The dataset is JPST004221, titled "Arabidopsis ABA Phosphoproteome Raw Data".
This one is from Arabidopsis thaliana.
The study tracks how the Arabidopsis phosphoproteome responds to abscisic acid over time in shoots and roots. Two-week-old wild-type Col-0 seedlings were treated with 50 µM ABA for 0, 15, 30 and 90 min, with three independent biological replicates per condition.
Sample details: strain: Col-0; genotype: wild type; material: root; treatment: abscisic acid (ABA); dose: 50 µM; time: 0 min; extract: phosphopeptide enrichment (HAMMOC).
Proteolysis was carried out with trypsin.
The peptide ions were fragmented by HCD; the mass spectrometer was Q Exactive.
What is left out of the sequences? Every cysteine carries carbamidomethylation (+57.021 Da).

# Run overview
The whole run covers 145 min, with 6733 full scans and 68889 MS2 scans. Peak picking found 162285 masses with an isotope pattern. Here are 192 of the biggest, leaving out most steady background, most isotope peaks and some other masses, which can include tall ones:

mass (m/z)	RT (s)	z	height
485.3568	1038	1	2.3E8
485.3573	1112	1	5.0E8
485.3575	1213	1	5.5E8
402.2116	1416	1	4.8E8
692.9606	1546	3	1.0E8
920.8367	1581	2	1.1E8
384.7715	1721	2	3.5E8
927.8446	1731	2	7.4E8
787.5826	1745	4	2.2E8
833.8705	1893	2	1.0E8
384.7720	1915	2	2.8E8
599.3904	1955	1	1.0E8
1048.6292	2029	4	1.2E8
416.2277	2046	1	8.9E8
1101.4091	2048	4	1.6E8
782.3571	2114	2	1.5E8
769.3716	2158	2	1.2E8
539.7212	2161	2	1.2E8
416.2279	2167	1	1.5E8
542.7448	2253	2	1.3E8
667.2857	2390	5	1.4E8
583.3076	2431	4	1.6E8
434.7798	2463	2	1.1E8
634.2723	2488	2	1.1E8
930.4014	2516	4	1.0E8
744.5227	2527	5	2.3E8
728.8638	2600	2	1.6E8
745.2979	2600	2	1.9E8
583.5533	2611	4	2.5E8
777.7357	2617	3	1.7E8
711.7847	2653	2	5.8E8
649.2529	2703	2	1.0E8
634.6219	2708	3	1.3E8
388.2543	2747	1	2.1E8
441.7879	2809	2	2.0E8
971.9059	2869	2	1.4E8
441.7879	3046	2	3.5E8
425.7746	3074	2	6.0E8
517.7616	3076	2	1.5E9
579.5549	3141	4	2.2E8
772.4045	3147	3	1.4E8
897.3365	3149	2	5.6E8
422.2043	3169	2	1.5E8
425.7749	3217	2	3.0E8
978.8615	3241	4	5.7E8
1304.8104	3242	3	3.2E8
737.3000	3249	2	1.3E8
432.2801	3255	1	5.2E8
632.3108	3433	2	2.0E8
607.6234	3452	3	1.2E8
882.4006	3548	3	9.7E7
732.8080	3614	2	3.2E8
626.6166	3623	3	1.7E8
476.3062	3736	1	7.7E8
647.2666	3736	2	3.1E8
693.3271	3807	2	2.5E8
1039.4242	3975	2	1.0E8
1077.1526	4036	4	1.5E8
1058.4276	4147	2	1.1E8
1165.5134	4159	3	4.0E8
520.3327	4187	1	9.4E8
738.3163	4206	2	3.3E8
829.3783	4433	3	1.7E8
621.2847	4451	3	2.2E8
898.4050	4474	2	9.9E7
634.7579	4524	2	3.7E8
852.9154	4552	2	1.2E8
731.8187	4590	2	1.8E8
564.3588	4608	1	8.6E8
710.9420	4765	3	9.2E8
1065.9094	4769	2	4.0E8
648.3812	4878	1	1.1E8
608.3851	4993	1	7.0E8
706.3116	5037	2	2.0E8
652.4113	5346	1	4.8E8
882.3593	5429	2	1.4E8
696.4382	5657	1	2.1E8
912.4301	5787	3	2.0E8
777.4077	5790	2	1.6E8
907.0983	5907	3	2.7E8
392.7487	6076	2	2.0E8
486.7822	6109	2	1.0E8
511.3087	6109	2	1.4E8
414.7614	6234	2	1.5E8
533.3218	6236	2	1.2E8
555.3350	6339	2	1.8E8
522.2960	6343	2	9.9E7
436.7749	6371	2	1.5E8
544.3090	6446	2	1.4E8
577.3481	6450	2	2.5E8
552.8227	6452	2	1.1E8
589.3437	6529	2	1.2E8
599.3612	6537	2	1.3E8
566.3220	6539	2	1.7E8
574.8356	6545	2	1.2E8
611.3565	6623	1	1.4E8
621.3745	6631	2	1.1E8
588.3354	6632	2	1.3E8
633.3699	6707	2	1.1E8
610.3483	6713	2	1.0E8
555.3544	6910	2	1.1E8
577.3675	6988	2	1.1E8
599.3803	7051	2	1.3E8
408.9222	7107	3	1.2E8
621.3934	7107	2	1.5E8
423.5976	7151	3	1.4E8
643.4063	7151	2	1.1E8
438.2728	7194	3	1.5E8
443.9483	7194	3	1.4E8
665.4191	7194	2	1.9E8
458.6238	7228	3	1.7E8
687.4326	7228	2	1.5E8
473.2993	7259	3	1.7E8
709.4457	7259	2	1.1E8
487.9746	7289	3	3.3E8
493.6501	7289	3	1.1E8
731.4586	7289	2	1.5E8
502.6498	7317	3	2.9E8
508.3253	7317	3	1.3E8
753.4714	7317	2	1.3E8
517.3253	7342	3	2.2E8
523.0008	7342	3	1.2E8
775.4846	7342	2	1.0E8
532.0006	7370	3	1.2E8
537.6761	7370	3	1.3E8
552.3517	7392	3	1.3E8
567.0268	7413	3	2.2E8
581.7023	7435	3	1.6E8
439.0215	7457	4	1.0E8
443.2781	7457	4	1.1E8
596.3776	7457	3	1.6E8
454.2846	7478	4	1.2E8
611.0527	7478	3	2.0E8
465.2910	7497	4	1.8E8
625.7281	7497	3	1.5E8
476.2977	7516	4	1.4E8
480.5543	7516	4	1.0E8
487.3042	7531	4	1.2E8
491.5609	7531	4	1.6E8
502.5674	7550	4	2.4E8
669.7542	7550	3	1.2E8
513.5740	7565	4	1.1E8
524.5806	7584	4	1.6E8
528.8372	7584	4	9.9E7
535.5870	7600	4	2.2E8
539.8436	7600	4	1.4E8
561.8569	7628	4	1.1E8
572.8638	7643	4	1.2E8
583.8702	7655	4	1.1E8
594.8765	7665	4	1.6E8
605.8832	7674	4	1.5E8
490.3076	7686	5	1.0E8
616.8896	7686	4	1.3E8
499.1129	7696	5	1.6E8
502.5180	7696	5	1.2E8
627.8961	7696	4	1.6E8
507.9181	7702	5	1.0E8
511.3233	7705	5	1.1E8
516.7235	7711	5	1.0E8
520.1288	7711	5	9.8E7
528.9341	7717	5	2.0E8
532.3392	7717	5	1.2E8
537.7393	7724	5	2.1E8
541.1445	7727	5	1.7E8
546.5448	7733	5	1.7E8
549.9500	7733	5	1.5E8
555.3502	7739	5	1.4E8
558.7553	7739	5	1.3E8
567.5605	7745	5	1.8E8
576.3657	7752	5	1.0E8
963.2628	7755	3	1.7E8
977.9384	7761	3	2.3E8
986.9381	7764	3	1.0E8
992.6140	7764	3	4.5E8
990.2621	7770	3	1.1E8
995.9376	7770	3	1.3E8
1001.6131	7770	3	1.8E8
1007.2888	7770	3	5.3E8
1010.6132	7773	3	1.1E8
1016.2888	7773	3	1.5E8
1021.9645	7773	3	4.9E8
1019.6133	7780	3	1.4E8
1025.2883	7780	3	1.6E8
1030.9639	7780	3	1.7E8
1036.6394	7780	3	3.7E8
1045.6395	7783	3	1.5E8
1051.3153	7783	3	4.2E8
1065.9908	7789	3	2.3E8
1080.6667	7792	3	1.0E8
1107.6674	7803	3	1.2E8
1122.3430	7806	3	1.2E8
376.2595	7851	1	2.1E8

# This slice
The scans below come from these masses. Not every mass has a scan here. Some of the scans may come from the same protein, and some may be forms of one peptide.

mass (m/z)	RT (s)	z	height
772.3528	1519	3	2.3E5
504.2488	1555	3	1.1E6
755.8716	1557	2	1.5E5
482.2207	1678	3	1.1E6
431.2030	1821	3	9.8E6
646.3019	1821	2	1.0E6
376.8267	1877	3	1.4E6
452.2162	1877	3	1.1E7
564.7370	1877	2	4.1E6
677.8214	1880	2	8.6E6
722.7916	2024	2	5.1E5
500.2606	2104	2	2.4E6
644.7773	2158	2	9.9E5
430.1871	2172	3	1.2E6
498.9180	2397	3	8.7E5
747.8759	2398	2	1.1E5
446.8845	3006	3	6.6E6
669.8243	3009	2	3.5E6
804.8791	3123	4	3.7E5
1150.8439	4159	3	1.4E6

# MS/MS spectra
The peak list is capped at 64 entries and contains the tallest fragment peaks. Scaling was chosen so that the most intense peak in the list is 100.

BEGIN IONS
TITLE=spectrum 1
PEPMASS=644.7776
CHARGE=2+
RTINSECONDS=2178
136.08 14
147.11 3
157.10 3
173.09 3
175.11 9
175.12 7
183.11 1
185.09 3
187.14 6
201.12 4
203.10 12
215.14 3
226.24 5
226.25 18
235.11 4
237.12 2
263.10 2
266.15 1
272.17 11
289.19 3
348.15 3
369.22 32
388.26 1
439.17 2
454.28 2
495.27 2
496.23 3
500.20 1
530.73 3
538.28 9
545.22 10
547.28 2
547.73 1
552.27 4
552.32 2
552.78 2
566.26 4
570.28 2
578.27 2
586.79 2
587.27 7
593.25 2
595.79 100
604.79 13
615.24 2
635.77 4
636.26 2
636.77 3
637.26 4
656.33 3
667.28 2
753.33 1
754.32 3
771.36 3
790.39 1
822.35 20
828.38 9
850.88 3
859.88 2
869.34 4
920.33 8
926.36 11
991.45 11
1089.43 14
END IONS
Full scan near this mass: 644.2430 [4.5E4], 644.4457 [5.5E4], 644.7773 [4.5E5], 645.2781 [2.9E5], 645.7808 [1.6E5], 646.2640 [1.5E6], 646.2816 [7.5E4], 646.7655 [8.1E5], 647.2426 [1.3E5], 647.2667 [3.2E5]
Proposed peptides:
1. DFNGYRS[+79.9663]PPR 0.99
Protein: RNA-binding protein-like protein (At4g28990, F4JM55)
Ions assigned: 595.79 is precursor-H3PO4(2+), 369.22 is y3, 822.35 is b7-H3PO4, 136.08 is Imm-Y, 272.17 is y2, 538.28 is y9-H3PO4(2+), 920.33 is b7, 175.12 is y1, 235.11 is a2, 635.77 is precursor-H2O(2+), 636.77 is precursor-NH3(2+)+i, 636.26 is precursor-NH3(2+), 263.10 is b2, 753.33 is b6

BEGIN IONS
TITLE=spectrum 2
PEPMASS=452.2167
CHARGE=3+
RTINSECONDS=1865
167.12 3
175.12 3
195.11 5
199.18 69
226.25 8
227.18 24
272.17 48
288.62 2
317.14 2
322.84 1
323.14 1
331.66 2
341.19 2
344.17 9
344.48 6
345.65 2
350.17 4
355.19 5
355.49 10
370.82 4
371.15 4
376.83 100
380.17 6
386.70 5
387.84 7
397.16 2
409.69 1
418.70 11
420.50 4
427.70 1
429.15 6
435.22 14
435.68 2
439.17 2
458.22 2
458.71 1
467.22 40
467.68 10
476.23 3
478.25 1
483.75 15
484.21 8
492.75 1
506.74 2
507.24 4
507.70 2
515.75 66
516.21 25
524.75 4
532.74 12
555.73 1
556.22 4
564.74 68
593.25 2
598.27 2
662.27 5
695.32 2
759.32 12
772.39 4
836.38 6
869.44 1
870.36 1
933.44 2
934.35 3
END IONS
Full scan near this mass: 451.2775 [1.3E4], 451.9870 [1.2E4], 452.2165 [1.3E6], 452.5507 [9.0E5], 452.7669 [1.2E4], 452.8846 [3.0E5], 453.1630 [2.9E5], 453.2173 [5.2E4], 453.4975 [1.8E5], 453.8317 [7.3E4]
Proposed peptides:
1. LLPPPM[+15.9949]NHS[+79.9663]PR 0.99
Protein: RNA-binding protein-like protein (At4g28990, F4JM55)
Ions assigned: 376.83 is y9(3+), 199.18 is a2, 564.74 is y9(2+), 515.75 is y9-H3PO4(2+), 272.17 is y2, 467.22 is y8-H3PO4(2+), 516.21 is y8(2+), 227.18 is b2, 532.74 is y9-CH4SO(2+), 418.70 is y7-H3PO4(2+), 467.68 is y7(2+), 484.21 is y8-CH4SO(2+), 836.38 is y7-H3PO4, 344.48 is y8(3+), 195.11 is int. PP, 556.22 is y9-NH3(2+), 175.12 is y1, 167.12 is int. PP-CO, 507.70 is y8-NH3(2+), 435.68 is y7-CH4SO(2+), 933.44 is y8-H3PO4, 439.17 is y3, 288.62 is y4(2+), 593.25 is int. PPM[+15.9949]NH, 341.19 is y3-H3PO4, 870.36 is y7-CH4SO, 478.25 is y4-H3PO4, 555.73 is y9-H2O(2+)

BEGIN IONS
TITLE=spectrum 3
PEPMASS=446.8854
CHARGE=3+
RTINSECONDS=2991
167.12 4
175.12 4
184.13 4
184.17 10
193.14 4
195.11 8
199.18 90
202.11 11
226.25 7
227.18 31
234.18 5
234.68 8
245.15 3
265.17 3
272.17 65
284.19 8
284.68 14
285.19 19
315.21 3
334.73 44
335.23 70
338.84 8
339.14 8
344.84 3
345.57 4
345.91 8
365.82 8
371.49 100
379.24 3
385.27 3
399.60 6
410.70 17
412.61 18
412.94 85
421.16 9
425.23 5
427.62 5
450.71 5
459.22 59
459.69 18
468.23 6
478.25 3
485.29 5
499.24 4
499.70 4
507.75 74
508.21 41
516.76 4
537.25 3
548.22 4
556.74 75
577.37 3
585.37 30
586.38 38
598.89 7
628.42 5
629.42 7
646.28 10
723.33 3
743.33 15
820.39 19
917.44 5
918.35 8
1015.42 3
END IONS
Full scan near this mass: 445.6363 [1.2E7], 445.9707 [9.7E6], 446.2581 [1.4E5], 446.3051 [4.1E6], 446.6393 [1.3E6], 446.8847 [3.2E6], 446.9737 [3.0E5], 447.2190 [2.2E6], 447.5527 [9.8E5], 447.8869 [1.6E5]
Against scan 2, this peptide measures about 15.99 Da lighter. Shared peaks include that scan's b2, y1 and y2. Shifted by that mass, divided by the ion's charge: scan 2's y7(2+) to 459.69, y8(2+) to 508.21, y8(3+) to 339.14, y9(2+) to 556.74, y9(3+) to 371.49.
Proposed peptides:
1. LLPPPMNHS[+79.9663]PR 0.99
Protein: RNA-binding protein-like protein (At4g28990, F4JM55)
Ions assigned: 371.49 is y9(3+), 199.18 is a2, 556.74 is y9(2+), 507.75 is y9-H3PO4(2+), 272.17 is y2, 459.22 is y8-H3PO4(2+), 508.21 is y8(2+), 227.18 is b2, 820.39 is y7-H3PO4, 459.69 is y7(2+), 410.70 is y7-H3PO4(2+), 421.16 is y3-H2O, 195.11 is int. PP, 339.14 is y8(3+), 917.44 is y8-H3PO4, 167.12 is int. PP-CO, 499.70 is y8-NH3(2+), 175.12 is y1, 548.22 is y9-NH3(2+), 723.33 is y6-H3PO4, 537.25 is int. PPPMN, 478.25 is y4-H3PO4, 1015.42 is y8

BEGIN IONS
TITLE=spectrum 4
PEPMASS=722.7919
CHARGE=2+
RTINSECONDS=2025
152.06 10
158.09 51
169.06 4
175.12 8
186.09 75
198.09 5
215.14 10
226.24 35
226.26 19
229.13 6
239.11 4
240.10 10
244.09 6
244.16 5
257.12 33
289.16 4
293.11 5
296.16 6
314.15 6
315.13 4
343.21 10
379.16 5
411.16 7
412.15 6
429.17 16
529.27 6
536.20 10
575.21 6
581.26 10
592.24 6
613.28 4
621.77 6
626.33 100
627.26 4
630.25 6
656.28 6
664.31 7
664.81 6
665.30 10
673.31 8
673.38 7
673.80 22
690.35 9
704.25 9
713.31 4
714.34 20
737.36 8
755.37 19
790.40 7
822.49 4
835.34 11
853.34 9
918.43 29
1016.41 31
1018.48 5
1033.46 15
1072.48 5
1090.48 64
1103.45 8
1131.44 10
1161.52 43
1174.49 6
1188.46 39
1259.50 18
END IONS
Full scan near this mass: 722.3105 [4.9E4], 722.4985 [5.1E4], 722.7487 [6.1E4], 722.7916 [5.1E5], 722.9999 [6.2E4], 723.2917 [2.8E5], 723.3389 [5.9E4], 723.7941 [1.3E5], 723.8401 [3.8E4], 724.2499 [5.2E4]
Proposed peptides:
1. NAAGDYEPGEVS[+79.9663]R 0.99
Protein: RNA-binding protein-like protein (At4g28990, F4JM55)
Ions assigned: 626.33 is y6-H3PO4, 186.09 is b2, 1090.48 is y10-H3PO4, 158.09 is a2, 1161.52 is y11-H3PO4, 1188.46 is y10, 257.12 is b3, 1016.41 is y8, 918.43 is y8-H3PO4, 673.80 is precursor-H3PO4(2+), 755.37 is y7-H3PO4, 1259.50 is y11, 429.17 is b5, 1033.46 is y9-H3PO4, 835.34 is y7-H2O, 240.10 is b3-NH3, 343.21 is y3-H3PO4, 1131.44 is y9, 581.26 is y11-H3PO4(2+), 704.25 is b7-NH3, 853.34 is y7, 175.12 is y1, 411.16 is b5-H2O, 229.13 is a3, 314.15 is b4, 630.25 is y11(2+), 412.15 is b5-NH3, 244.09 is int. AGD, 529.27 is y5-H3PO4, 575.21 is b6-NH3, 592.24 is b6, 293.11 is int. YE, 169.06 is b2-NH3, 315.13 is int. AAGD, 239.11 is b3-H2O

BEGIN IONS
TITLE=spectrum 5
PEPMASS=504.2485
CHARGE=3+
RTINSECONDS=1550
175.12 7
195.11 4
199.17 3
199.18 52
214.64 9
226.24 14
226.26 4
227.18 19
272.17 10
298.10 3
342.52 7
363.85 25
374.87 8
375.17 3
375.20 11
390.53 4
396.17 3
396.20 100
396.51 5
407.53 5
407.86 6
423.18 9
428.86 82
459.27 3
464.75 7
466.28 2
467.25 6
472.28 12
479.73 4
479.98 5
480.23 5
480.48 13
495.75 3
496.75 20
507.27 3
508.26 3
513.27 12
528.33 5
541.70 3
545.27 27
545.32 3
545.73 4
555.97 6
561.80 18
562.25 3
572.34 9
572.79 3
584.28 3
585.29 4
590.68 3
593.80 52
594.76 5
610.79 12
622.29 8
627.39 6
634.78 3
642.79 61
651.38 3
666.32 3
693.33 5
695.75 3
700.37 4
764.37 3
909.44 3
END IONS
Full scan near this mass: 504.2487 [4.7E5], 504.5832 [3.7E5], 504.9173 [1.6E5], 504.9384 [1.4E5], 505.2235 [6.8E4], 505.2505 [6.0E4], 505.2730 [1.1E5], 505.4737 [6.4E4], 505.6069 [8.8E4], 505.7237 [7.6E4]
Compared with scan 2, the neutral mass is about 156.10 Da heavier. The peaks in common include scan 2's b2 and y1. Shifted by that mass, divided by the ion's charge: scan 2's y7(2+) to 545.73 (y8(2+) here), y8(3+) to 396.51 (y9(3+) here), y9(2+) to 642.79 (y10(2+) here), y9(3+) to 428.86 (y10(3+) here).
Proposed peptides:
1. LLPPPM[+15.9949]NHS[+79.9663]PRR 0.90
Protein: RNA-binding protein-like protein (At4g28990, F4JM55)
Ions assigned: 428.86 is y10(3+), 642.79 is y10(2+), 593.80 is y10-H3PO4(2+), 199.18 is a2, 545.27 is y9-H3PO4(2+), 496.75 is y8-H3PO4(2+), 227.18 is b2, 610.79 is y10-CH4SO(2+), 214.64 is y3(2+), 175.12 is y1, 396.51 is y9(3+), 545.73 is y8(2+)

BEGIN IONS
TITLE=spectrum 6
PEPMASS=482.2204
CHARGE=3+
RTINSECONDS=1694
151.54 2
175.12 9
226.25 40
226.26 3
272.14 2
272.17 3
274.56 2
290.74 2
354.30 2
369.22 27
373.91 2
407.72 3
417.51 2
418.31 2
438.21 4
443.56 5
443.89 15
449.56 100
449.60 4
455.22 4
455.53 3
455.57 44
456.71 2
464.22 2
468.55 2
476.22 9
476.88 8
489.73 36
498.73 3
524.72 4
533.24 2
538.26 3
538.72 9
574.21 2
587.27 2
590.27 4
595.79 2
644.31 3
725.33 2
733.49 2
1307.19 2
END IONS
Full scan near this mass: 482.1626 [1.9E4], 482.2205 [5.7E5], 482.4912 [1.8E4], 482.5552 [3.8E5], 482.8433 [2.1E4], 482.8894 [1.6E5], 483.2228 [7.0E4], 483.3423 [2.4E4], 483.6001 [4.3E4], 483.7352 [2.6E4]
Compared with scan 1, the neutral mass is about 156.10 Da heavier. The peaks in common include that scan's y1, y2 and y3.
Proposed peptides:
1. RDFNGYRS[+79.9663]PPR 0.99
Protein: RNA-binding protein-like protein (At4g28990, F4JM55)
Ions assigned: 449.56 is precursor-H3PO4(3+), 489.73 is b8-H3PO4(2+), 369.22 is y3, 538.72 is b8(2+), 476.22 is precursor-H2O(3+), 175.12 is y1, 590.27 is b5, 455.22 is b7(2+), 538.26 is b9-H3PO4(2+), 407.72 is y7-H3PO4(2+), 272.17 is y2, 272.14 is b2, 456.71 is y7(2+), 595.79 is y10-H3PO4(2+), 533.24 is b4

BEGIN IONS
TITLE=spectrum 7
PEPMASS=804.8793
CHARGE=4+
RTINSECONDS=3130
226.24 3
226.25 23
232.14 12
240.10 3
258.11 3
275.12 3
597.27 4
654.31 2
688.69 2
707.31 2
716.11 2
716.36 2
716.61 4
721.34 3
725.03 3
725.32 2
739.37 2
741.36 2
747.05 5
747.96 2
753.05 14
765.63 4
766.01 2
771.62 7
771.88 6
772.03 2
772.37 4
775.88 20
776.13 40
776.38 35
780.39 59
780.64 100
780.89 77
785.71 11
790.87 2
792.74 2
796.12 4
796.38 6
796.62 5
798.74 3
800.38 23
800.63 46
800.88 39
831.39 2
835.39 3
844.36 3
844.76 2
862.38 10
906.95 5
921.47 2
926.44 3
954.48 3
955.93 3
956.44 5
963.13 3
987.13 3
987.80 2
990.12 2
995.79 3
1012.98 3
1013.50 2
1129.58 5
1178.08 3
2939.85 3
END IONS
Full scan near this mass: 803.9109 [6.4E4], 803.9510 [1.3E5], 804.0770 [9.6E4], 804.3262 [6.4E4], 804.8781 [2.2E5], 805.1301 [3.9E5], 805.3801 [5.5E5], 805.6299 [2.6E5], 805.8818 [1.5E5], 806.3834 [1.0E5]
Proposed peptides:
1. EQTTQHHPPHISS[+79.9663]LVVRPSGSNDREDGR 0.40
2. EQTTQHHPPHIS[+79.9663]SLVVRPSGSNDREDGR 0.40
Protein: RNA-binding protein-like protein (At4g28990, F4JM55), if the peptide is right
Ions assigned (top candidate): 780.64 is precursor-H3PO4(4+)+i, 780.89 is precursor-H3PO4(4+)+2i, 780.39 is precursor-H3PO4(4+), 800.63 is precursor-NH3(4+), 800.88 is precursor-NH3(4+)+i, 800.38 is precursor-H2O(4+), 232.14 is y2, 785.71 is y21(3+), 862.38 is b7, 906.95 is y17-H3PO4(2+), 1129.58 is b21-H3PO4(2+), 772.37 is y14(2+), 597.27 is b10(2+), 995.79 is b26(3+), 955.93 is y17(2+), 258.11 is b2, 844.36 is b7-H2O, 1178.08 is y21(2+), 240.10 is b2-H2O, 987.13 is y26(3+), 707.31 is b6-H2O, 831.39 is y22(3+), 725.32 is b6

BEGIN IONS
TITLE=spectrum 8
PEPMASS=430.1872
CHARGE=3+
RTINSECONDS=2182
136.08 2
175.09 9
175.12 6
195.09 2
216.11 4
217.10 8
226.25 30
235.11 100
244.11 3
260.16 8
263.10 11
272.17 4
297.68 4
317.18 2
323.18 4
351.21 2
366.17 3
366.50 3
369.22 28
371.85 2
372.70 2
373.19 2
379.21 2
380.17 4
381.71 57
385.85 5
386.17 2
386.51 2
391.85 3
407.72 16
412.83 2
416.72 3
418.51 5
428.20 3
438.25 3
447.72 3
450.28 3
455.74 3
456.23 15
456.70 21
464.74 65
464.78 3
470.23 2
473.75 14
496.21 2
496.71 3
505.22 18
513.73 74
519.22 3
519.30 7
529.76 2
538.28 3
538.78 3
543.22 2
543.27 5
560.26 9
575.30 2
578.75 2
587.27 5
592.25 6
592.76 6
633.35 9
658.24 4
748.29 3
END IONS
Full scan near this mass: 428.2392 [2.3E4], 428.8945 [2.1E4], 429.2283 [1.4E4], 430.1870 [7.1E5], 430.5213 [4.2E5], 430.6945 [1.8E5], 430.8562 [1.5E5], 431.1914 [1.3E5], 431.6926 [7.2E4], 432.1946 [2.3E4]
The same neutral mass as scan 1, in a different charge state and at about the same time. Shared peaks include scan 1's b2, y1, y2 and y3.
Proposed peptides:
1. DFNGYRS[+79.9663]PPR 0.99
Protein: RNA-binding protein-like protein (At4g28990, F4JM55)
Ions assigned: 235.11 is a2, 513.73 is y8(2+), 464.74 is y8-H3PO4(2+), 369.22 is y3, 456.70 is y7(2+), 505.22 is y8-NH3(2+), 407.72 is y7-H3PO4(2+), 263.10 is b2, 175.12 is y1, 587.27 is y9(2+), 272.17 is y2, 297.68 is y5-H3PO4(2+), 428.20 is y6(2+), 538.78 is y9-H3PO4(2+)+i, 538.28 is y9-H3PO4(2+), 438.25 is y4-H3PO4, 578.75 is y9-NH3(2+), 351.21 is y3-H2O, 379.21 is y6-H3PO4(2+), 136.08 is Imm-Y

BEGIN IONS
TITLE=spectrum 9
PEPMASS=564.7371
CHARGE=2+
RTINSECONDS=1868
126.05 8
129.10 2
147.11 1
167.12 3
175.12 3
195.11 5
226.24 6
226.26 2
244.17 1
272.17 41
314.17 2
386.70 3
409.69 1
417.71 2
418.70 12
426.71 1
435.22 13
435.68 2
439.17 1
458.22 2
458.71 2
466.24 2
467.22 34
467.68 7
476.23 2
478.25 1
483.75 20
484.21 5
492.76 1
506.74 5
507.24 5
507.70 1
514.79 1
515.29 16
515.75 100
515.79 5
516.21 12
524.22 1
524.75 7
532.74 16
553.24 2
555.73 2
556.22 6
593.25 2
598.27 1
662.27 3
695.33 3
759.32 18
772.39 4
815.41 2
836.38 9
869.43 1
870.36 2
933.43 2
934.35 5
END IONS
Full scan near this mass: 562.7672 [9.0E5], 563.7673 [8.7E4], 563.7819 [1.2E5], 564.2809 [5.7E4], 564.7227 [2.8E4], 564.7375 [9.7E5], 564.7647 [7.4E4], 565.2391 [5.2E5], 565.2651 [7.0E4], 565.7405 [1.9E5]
Against scan 2, the neutral mass is about 226.17 Da lighter. The two peak together, so the shorter may have broken off the longer in the ion source. Shared peaks include that scan's y1, y2, y3, y7(2+) and y8(2+).
Proposed peptides:
1. PPPM[+15.9949]NHS[+79.9663]PR 0.99
Protein: RNA-binding protein-like protein (At4g28990, F4JM55)
Ions assigned: 515.75 is precursor-H3PO4(2+), 272.17 is y2, 467.22 is y8-H3PO4(2+), 759.32 is b7-H3PO4, 532.74 is precursor-CH4SO(2+), 516.21 is y8(2+), 418.70 is y7-H3PO4(2+), 836.38 is y7-H3PO4, 467.68 is y7(2+), 556.22 is precursor-NH3(2+), 934.35 is y7, 484.21 is y8-CH4SO(2+), 195.11 is b2, 167.12 is a2, 175.12 is y1, 593.25 is int. PPM[+15.9949]NH, 870.36 is y7-CH4SO, 435.68 is y7-CH4SO(2+), 933.43 is y8-H3PO4, 555.73 is precursor-H2O(2+), 553.24 is b5, 439.17 is y3, 507.70 is y8-NH3(2+), 478.25 is y4-H3PO4

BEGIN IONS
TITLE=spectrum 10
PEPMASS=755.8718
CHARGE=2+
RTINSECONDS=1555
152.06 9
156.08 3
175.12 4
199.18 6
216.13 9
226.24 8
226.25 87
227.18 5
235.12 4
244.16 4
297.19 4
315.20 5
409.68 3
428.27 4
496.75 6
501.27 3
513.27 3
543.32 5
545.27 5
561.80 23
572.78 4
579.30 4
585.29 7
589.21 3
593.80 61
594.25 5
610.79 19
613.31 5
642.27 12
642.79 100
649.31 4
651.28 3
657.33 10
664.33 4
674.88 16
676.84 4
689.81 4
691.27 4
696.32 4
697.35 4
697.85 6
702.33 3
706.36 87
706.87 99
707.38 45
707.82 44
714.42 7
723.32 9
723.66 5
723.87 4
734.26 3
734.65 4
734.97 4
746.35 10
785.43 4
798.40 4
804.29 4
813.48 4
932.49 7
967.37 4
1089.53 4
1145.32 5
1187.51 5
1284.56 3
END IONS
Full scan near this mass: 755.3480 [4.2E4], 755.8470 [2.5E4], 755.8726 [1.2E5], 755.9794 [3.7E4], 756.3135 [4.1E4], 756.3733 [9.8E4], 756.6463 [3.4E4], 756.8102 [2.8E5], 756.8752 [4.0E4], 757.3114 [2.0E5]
Same neutral mass as scan 5, at another charge and at about the same time. The peaks in common include scan 5's b2, y1 and y10(2+).
Proposed peptides:
1. LLPPPM[+15.9949]NHS[+79.9663]PRR 0.90
Protein: RNA-binding protein-like protein (At4g28990, F4JM55)
Ions assigned: 642.79 is y10(2+), 593.80 is y10-H3PO4(2+), 610.79 is y10-CH4SO(2+), 199.18 is a2, 496.75 is y8-H3PO4(2+), 545.27 is y9-H3PO4(2+), 227.18 is b2, 1187.51 is y9, 1089.53 is y9-H3PO4, 428.27 is y3, 723.87 is precursor-CH4SO(2+), 175.12 is y1, 1284.56 is y10

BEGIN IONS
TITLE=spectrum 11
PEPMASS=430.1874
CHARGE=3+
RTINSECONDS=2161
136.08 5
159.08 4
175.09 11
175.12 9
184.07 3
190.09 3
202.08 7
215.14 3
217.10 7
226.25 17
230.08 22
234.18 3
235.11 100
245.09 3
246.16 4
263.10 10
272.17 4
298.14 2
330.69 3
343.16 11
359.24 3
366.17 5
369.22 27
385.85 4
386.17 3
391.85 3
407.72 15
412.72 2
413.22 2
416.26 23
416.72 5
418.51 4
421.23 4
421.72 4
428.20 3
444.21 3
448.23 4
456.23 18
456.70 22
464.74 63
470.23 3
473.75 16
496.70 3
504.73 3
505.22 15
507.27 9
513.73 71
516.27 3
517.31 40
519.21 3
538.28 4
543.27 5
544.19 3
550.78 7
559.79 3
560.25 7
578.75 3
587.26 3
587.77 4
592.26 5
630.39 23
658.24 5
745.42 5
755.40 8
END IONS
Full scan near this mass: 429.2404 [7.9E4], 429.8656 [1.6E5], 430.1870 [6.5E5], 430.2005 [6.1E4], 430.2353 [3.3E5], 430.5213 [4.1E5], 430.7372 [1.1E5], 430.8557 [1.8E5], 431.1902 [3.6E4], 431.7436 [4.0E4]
The same neutral mass as scan 1, in a different charge state and at about the same time. Shared peaks include scan 1's b2, y1, y2 and y3.
Proposed peptides:
1. DFNGYRS[+79.9663]PPR 0.99
Protein: RNA-binding protein-like protein (At4g28990, F4JM55)
Ions assigned: 235.11 is a2, 513.73 is y8(2+), 464.74 is y8-H3PO4(2+), 369.22 is y3, 456.70 is y7(2+), 505.22 is y8-NH3(2+), 407.72 is y7-H3PO4(2+), 263.10 is b2, 175.12 is y1, 136.08 is Imm-Y, 538.28 is y9-H3PO4(2+), 272.17 is y2, 391.85 is y9(3+), 245.09 is b2-H2O, 428.20 is y6(2+), 504.73 is y8-H2O(2+), 587.26 is y9(2+), 544.19 is int. GYRS[+79.9663], 578.75 is y9-NH3(2+)

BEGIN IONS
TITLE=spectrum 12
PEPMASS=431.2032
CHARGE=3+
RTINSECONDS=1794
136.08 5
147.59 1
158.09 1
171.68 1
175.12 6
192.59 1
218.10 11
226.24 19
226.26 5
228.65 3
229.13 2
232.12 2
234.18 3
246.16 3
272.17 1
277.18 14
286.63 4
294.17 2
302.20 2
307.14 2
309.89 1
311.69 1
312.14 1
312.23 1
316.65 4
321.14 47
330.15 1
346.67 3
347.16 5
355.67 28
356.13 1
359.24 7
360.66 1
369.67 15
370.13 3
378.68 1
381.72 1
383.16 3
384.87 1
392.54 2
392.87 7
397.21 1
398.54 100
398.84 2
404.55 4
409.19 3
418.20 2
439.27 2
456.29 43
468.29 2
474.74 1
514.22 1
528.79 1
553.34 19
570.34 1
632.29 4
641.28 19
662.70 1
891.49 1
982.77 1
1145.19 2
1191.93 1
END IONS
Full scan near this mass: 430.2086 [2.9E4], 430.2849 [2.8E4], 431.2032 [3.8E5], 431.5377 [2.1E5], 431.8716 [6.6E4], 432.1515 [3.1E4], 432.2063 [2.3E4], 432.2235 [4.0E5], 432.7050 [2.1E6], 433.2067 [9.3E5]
Proposed peptides:
1. HRDYS[+79.9663]PPLAR 0.99
Protein: RNA-binding protein-like protein (At4g28990, F4JM55)
Ions assigned: 398.54 is precursor-H3PO4(3+), 321.14 is b5-H3PO4(2+), 456.29 is y4, 553.34 is y5, 641.28 is b5-H3PO4, 369.67 is b6-H3PO4(2+), 277.18 is y5(2+), 359.24 is y3, 175.12 is y1, 136.08 is Imm-Y, 286.63 is b4(2+), 246.16 is y2, 228.65 is y4(2+), 409.19 is b3, 370.13 is b5(2+), 418.20 is b7-H3PO4(2+), 439.27 is y4-NH3, 294.17 is b2, 229.13 is y2-NH3, 311.69 is y6-H3PO4(2+), 147.59 is b2(2+), 474.74 is b8-H3PO4(2+), 158.09 is y1-NH3

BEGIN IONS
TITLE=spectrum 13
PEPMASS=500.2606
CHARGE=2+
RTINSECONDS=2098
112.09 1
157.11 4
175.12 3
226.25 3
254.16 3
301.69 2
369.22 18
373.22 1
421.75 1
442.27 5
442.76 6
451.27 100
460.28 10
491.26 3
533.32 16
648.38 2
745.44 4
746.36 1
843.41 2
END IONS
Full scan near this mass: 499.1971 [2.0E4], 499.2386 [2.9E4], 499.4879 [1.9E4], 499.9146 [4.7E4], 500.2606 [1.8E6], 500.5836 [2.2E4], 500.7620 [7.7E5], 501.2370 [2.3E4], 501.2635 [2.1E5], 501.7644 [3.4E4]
Proposed peptides:
1. RPPLS[+79.9663]PPR 0.99
Protein: RNA-binding protein-like protein (At4g28990, F4JM55)
Ions assigned: 451.27 is precursor-H3PO4(2+), 369.22 is y3, 533.32 is b5-H3PO4, 745.44 is y7-H3PO4, 157.11 is y1-H2O, 491.26 is precursor-H2O(2+), 254.16 is b2, 175.12 is y1, 648.38 is y6-H3PO4, 843.41 is y7, 373.22 is y7-H3PO4(2+), 112.09 is Imm-R-NH3, 746.36 is y6

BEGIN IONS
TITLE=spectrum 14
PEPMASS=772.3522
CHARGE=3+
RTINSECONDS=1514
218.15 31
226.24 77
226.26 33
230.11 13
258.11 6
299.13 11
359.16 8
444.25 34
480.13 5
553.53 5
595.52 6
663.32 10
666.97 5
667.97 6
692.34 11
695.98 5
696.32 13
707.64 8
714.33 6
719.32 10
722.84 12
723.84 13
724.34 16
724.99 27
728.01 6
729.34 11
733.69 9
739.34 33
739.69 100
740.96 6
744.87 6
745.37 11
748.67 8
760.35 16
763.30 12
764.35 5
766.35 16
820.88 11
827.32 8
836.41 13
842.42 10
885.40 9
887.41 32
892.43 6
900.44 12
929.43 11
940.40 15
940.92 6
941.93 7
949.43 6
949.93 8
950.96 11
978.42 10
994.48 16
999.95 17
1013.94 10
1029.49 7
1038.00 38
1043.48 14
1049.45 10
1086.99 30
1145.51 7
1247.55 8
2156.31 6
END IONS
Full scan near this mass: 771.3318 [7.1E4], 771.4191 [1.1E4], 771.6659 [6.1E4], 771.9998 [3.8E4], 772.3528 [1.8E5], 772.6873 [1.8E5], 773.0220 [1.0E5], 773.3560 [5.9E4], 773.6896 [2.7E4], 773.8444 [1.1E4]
Proposed peptides:
1. AASSTQEAERESKLSES[+79.9663]PEAK 0.95
Protein: Uncharacterized protein AT4g17720 (dl4895c, O23612)
Ions assigned: 739.69 is precursor-H3PO4(3+), 1038.00 is y19-H3PO4(2+), 444.25 is y4, 887.41 is b17-H3PO4(2+), 218.15 is y2, 1086.99 is y19(2+), 724.99 is y19(3+), 999.95 is y17(2+), 994.48 is y18-H3PO4(2+), 766.35 is precursor-H2O(3+), 940.40 is y8, 1043.48 is y18(2+), 230.11 is b3, 836.41 is y15-H3PO4(2+), 900.44 is y16-H3PO4(2+), 299.13 is b4-H2O, 820.88 is y14(2+), 729.34 is y7-H3PO4, 950.96 is y17-H3PO4(2+), 1049.45 is b19(2+), 842.42 is y8-H3PO4, 885.40 is y15(2+), 748.67 is y20(3+), 1247.55 is b12, 827.32 is y7, 949.93 is y16(2+)+i, 359.16 is int. TQE, 258.11 is int. QE, 940.92 is y16-NH3(2+), 949.43 is y16(2+), 744.87 is b14(2+)

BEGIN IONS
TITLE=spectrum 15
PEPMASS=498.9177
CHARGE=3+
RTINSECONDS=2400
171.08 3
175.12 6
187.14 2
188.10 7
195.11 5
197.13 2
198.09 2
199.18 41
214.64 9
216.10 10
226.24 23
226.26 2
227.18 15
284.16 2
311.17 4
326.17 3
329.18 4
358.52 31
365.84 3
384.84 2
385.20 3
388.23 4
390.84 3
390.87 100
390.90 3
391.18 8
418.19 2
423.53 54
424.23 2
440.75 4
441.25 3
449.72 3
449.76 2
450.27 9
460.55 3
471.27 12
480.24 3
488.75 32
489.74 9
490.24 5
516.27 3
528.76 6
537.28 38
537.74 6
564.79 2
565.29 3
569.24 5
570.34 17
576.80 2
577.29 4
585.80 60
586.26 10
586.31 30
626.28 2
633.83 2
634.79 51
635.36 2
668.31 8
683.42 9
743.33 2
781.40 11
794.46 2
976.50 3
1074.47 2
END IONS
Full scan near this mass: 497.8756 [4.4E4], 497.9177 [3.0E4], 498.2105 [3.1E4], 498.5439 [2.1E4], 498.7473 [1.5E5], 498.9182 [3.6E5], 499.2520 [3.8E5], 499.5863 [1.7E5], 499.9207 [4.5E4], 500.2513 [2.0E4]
Relative to scan 5, this peptide measures about 15.99 Da lighter. The peaks in common include that scan's b2, y1 and y3(2+). Moved by the same mass, divided by the ion's charge: scan 5's y8(2+) to 537.74, y9(3+) to 391.18, y10(2+) to 634.79, y10(3+) to 423.53.
Proposed peptides:
1. LLPPPMNHS[+79.9663]PRR 0.90
Protein: RNA-binding protein-like protein (At4g28990, F4JM55)
Ions assigned: 585.80 is y10-H3PO4(2+), 423.53 is y10(3+), 634.79 is y10(2+), 199.18 is a2, 537.28 is y9-H3PO4(2+), 488.75 is y8-H3PO4(2+), 227.18 is b2, 586.26 is y9(2+), 214.64 is y3(2+), 391.18 is y9(3+), 175.12 is y1, 537.74 is y8(2+), 976.50 is y8-H3PO4, 626.28 is y10-NH3(2+), 1074.47 is y8

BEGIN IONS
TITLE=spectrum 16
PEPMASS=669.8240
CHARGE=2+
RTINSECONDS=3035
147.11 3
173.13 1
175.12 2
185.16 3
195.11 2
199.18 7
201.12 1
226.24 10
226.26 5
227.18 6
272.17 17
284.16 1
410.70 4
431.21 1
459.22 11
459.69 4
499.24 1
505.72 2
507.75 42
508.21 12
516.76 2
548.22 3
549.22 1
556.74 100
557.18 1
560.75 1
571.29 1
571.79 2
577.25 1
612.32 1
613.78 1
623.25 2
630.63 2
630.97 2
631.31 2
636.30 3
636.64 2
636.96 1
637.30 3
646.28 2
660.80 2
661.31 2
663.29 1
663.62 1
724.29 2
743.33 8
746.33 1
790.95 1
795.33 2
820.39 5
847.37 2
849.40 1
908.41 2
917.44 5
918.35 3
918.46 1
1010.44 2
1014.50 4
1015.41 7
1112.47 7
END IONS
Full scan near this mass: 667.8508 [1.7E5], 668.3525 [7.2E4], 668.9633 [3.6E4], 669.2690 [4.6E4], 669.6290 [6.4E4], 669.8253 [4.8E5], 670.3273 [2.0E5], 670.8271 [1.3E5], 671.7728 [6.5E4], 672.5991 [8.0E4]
Same neutral mass as scan 3, in a different charge state. Shared peaks include scan 3's b2, y1, y2, y7(2+), y8, y8(2+) and y9(2+).
Proposed peptides:
1. LLPPPMNHS[+79.9663]PR 0.99
Protein: RNA-binding protein-like protein (At4g28990, F4JM55)
Ions assigned: 556.74 is y9(2+), 507.75 is y9-H3PO4(2+), 272.17 is y2, 508.21 is y8(2+), 459.22 is y8-H3PO4(2+), 199.18 is a2, 1015.41 is y8, 1112.47 is y9, 227.18 is b2, 917.44 is y8-H3PO4, 820.39 is y7-H3PO4, 1014.50 is y9-H3PO4, 459.69 is y7(2+), 410.70 is y7-H3PO4(2+), 548.22 is y9-NH3(2+), 661.31 is precursor-NH3(2+), 195.11 is int. PP, 175.12 is y1, 577.25 is int. PPMNH

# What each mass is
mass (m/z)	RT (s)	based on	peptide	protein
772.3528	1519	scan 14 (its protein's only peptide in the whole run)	AASSTQEAERESKLSES[+79.9663]PEAK	Uncharacterized protein AT4g17720 (O23612) (rests on one peptide)
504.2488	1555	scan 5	LLPPPM[+15.9949]NHS[+79.9663]PRR	RNA-binding protein-like protein (F4JM55)
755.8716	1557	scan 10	LLPPPM[+15.9949]NHS[+79.9663]PRR	RNA-binding protein-like protein (F4JM55)
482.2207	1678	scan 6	RDFNGYRS[+79.9663]PPR	RNA-binding protein-like protein (F4JM55)
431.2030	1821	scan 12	HRDYS[+79.9663]PPLAR	RNA-binding protein-like protein (F4JM55)
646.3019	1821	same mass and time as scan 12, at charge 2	HRDYS[+79.9663]PPLAR	RNA-binding protein-like protein (F4JM55)
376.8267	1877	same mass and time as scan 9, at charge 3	PPPM[+15.9949]NHS[+79.9663]PR	RNA-binding protein-like protein (F4JM55)
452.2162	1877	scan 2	LLPPPM[+15.9949]NHS[+79.9663]PR	RNA-binding protein-like protein (F4JM55)
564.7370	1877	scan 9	PPPM[+15.9949]NHS[+79.9663]PR	RNA-binding protein-like protein (F4JM55)
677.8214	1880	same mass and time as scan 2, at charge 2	LLPPPM[+15.9949]NHS[+79.9663]PR	RNA-binding protein-like protein (F4JM55)
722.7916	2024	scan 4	NAAGDYEPGEVS[+79.9663]R	RNA-binding protein-like protein (F4JM55)
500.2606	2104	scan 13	RPPLS[+79.9663]PPR	RNA-binding protein-like protein (F4JM55)
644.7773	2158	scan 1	DFNGYRS[+79.9663]PPR	RNA-binding protein-like protein (F4JM55)
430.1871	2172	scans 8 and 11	DFNGYRS[+79.9663]PPR	RNA-binding protein-like protein (F4JM55)
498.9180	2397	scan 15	LLPPPMNHS[+79.9663]PRR	RNA-binding protein-like protein (F4JM55)
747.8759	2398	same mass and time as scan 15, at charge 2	LLPPPMNHS[+79.9663]PRR	RNA-binding protein-like protein (F4JM55)
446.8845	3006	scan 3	LLPPPMNHS[+79.9663]PR	RNA-binding protein-like protein (F4JM55)
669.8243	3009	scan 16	LLPPPMNHS[+79.9663]PR	RNA-binding protein-like protein (F4JM55)
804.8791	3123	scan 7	EQTTQHHPPHISS[+79.9663]LVVRPSGSNDREDGR (only a guess)	RNA-binding protein-like protein (F4JM55), if the peptide is right
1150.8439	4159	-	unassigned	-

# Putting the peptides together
- Scans 1, 2, 3, 4, 5, 6, 8, 9, 10, 11, 12, 13, 15 and 16: 8 peptides of RNA-binding protein-like protein (At4g28990, F4JM55). These scans cover residues 35-47, 158-167, 243-264 and 319-326 of its 395 residues. Scan 7 may belong here too.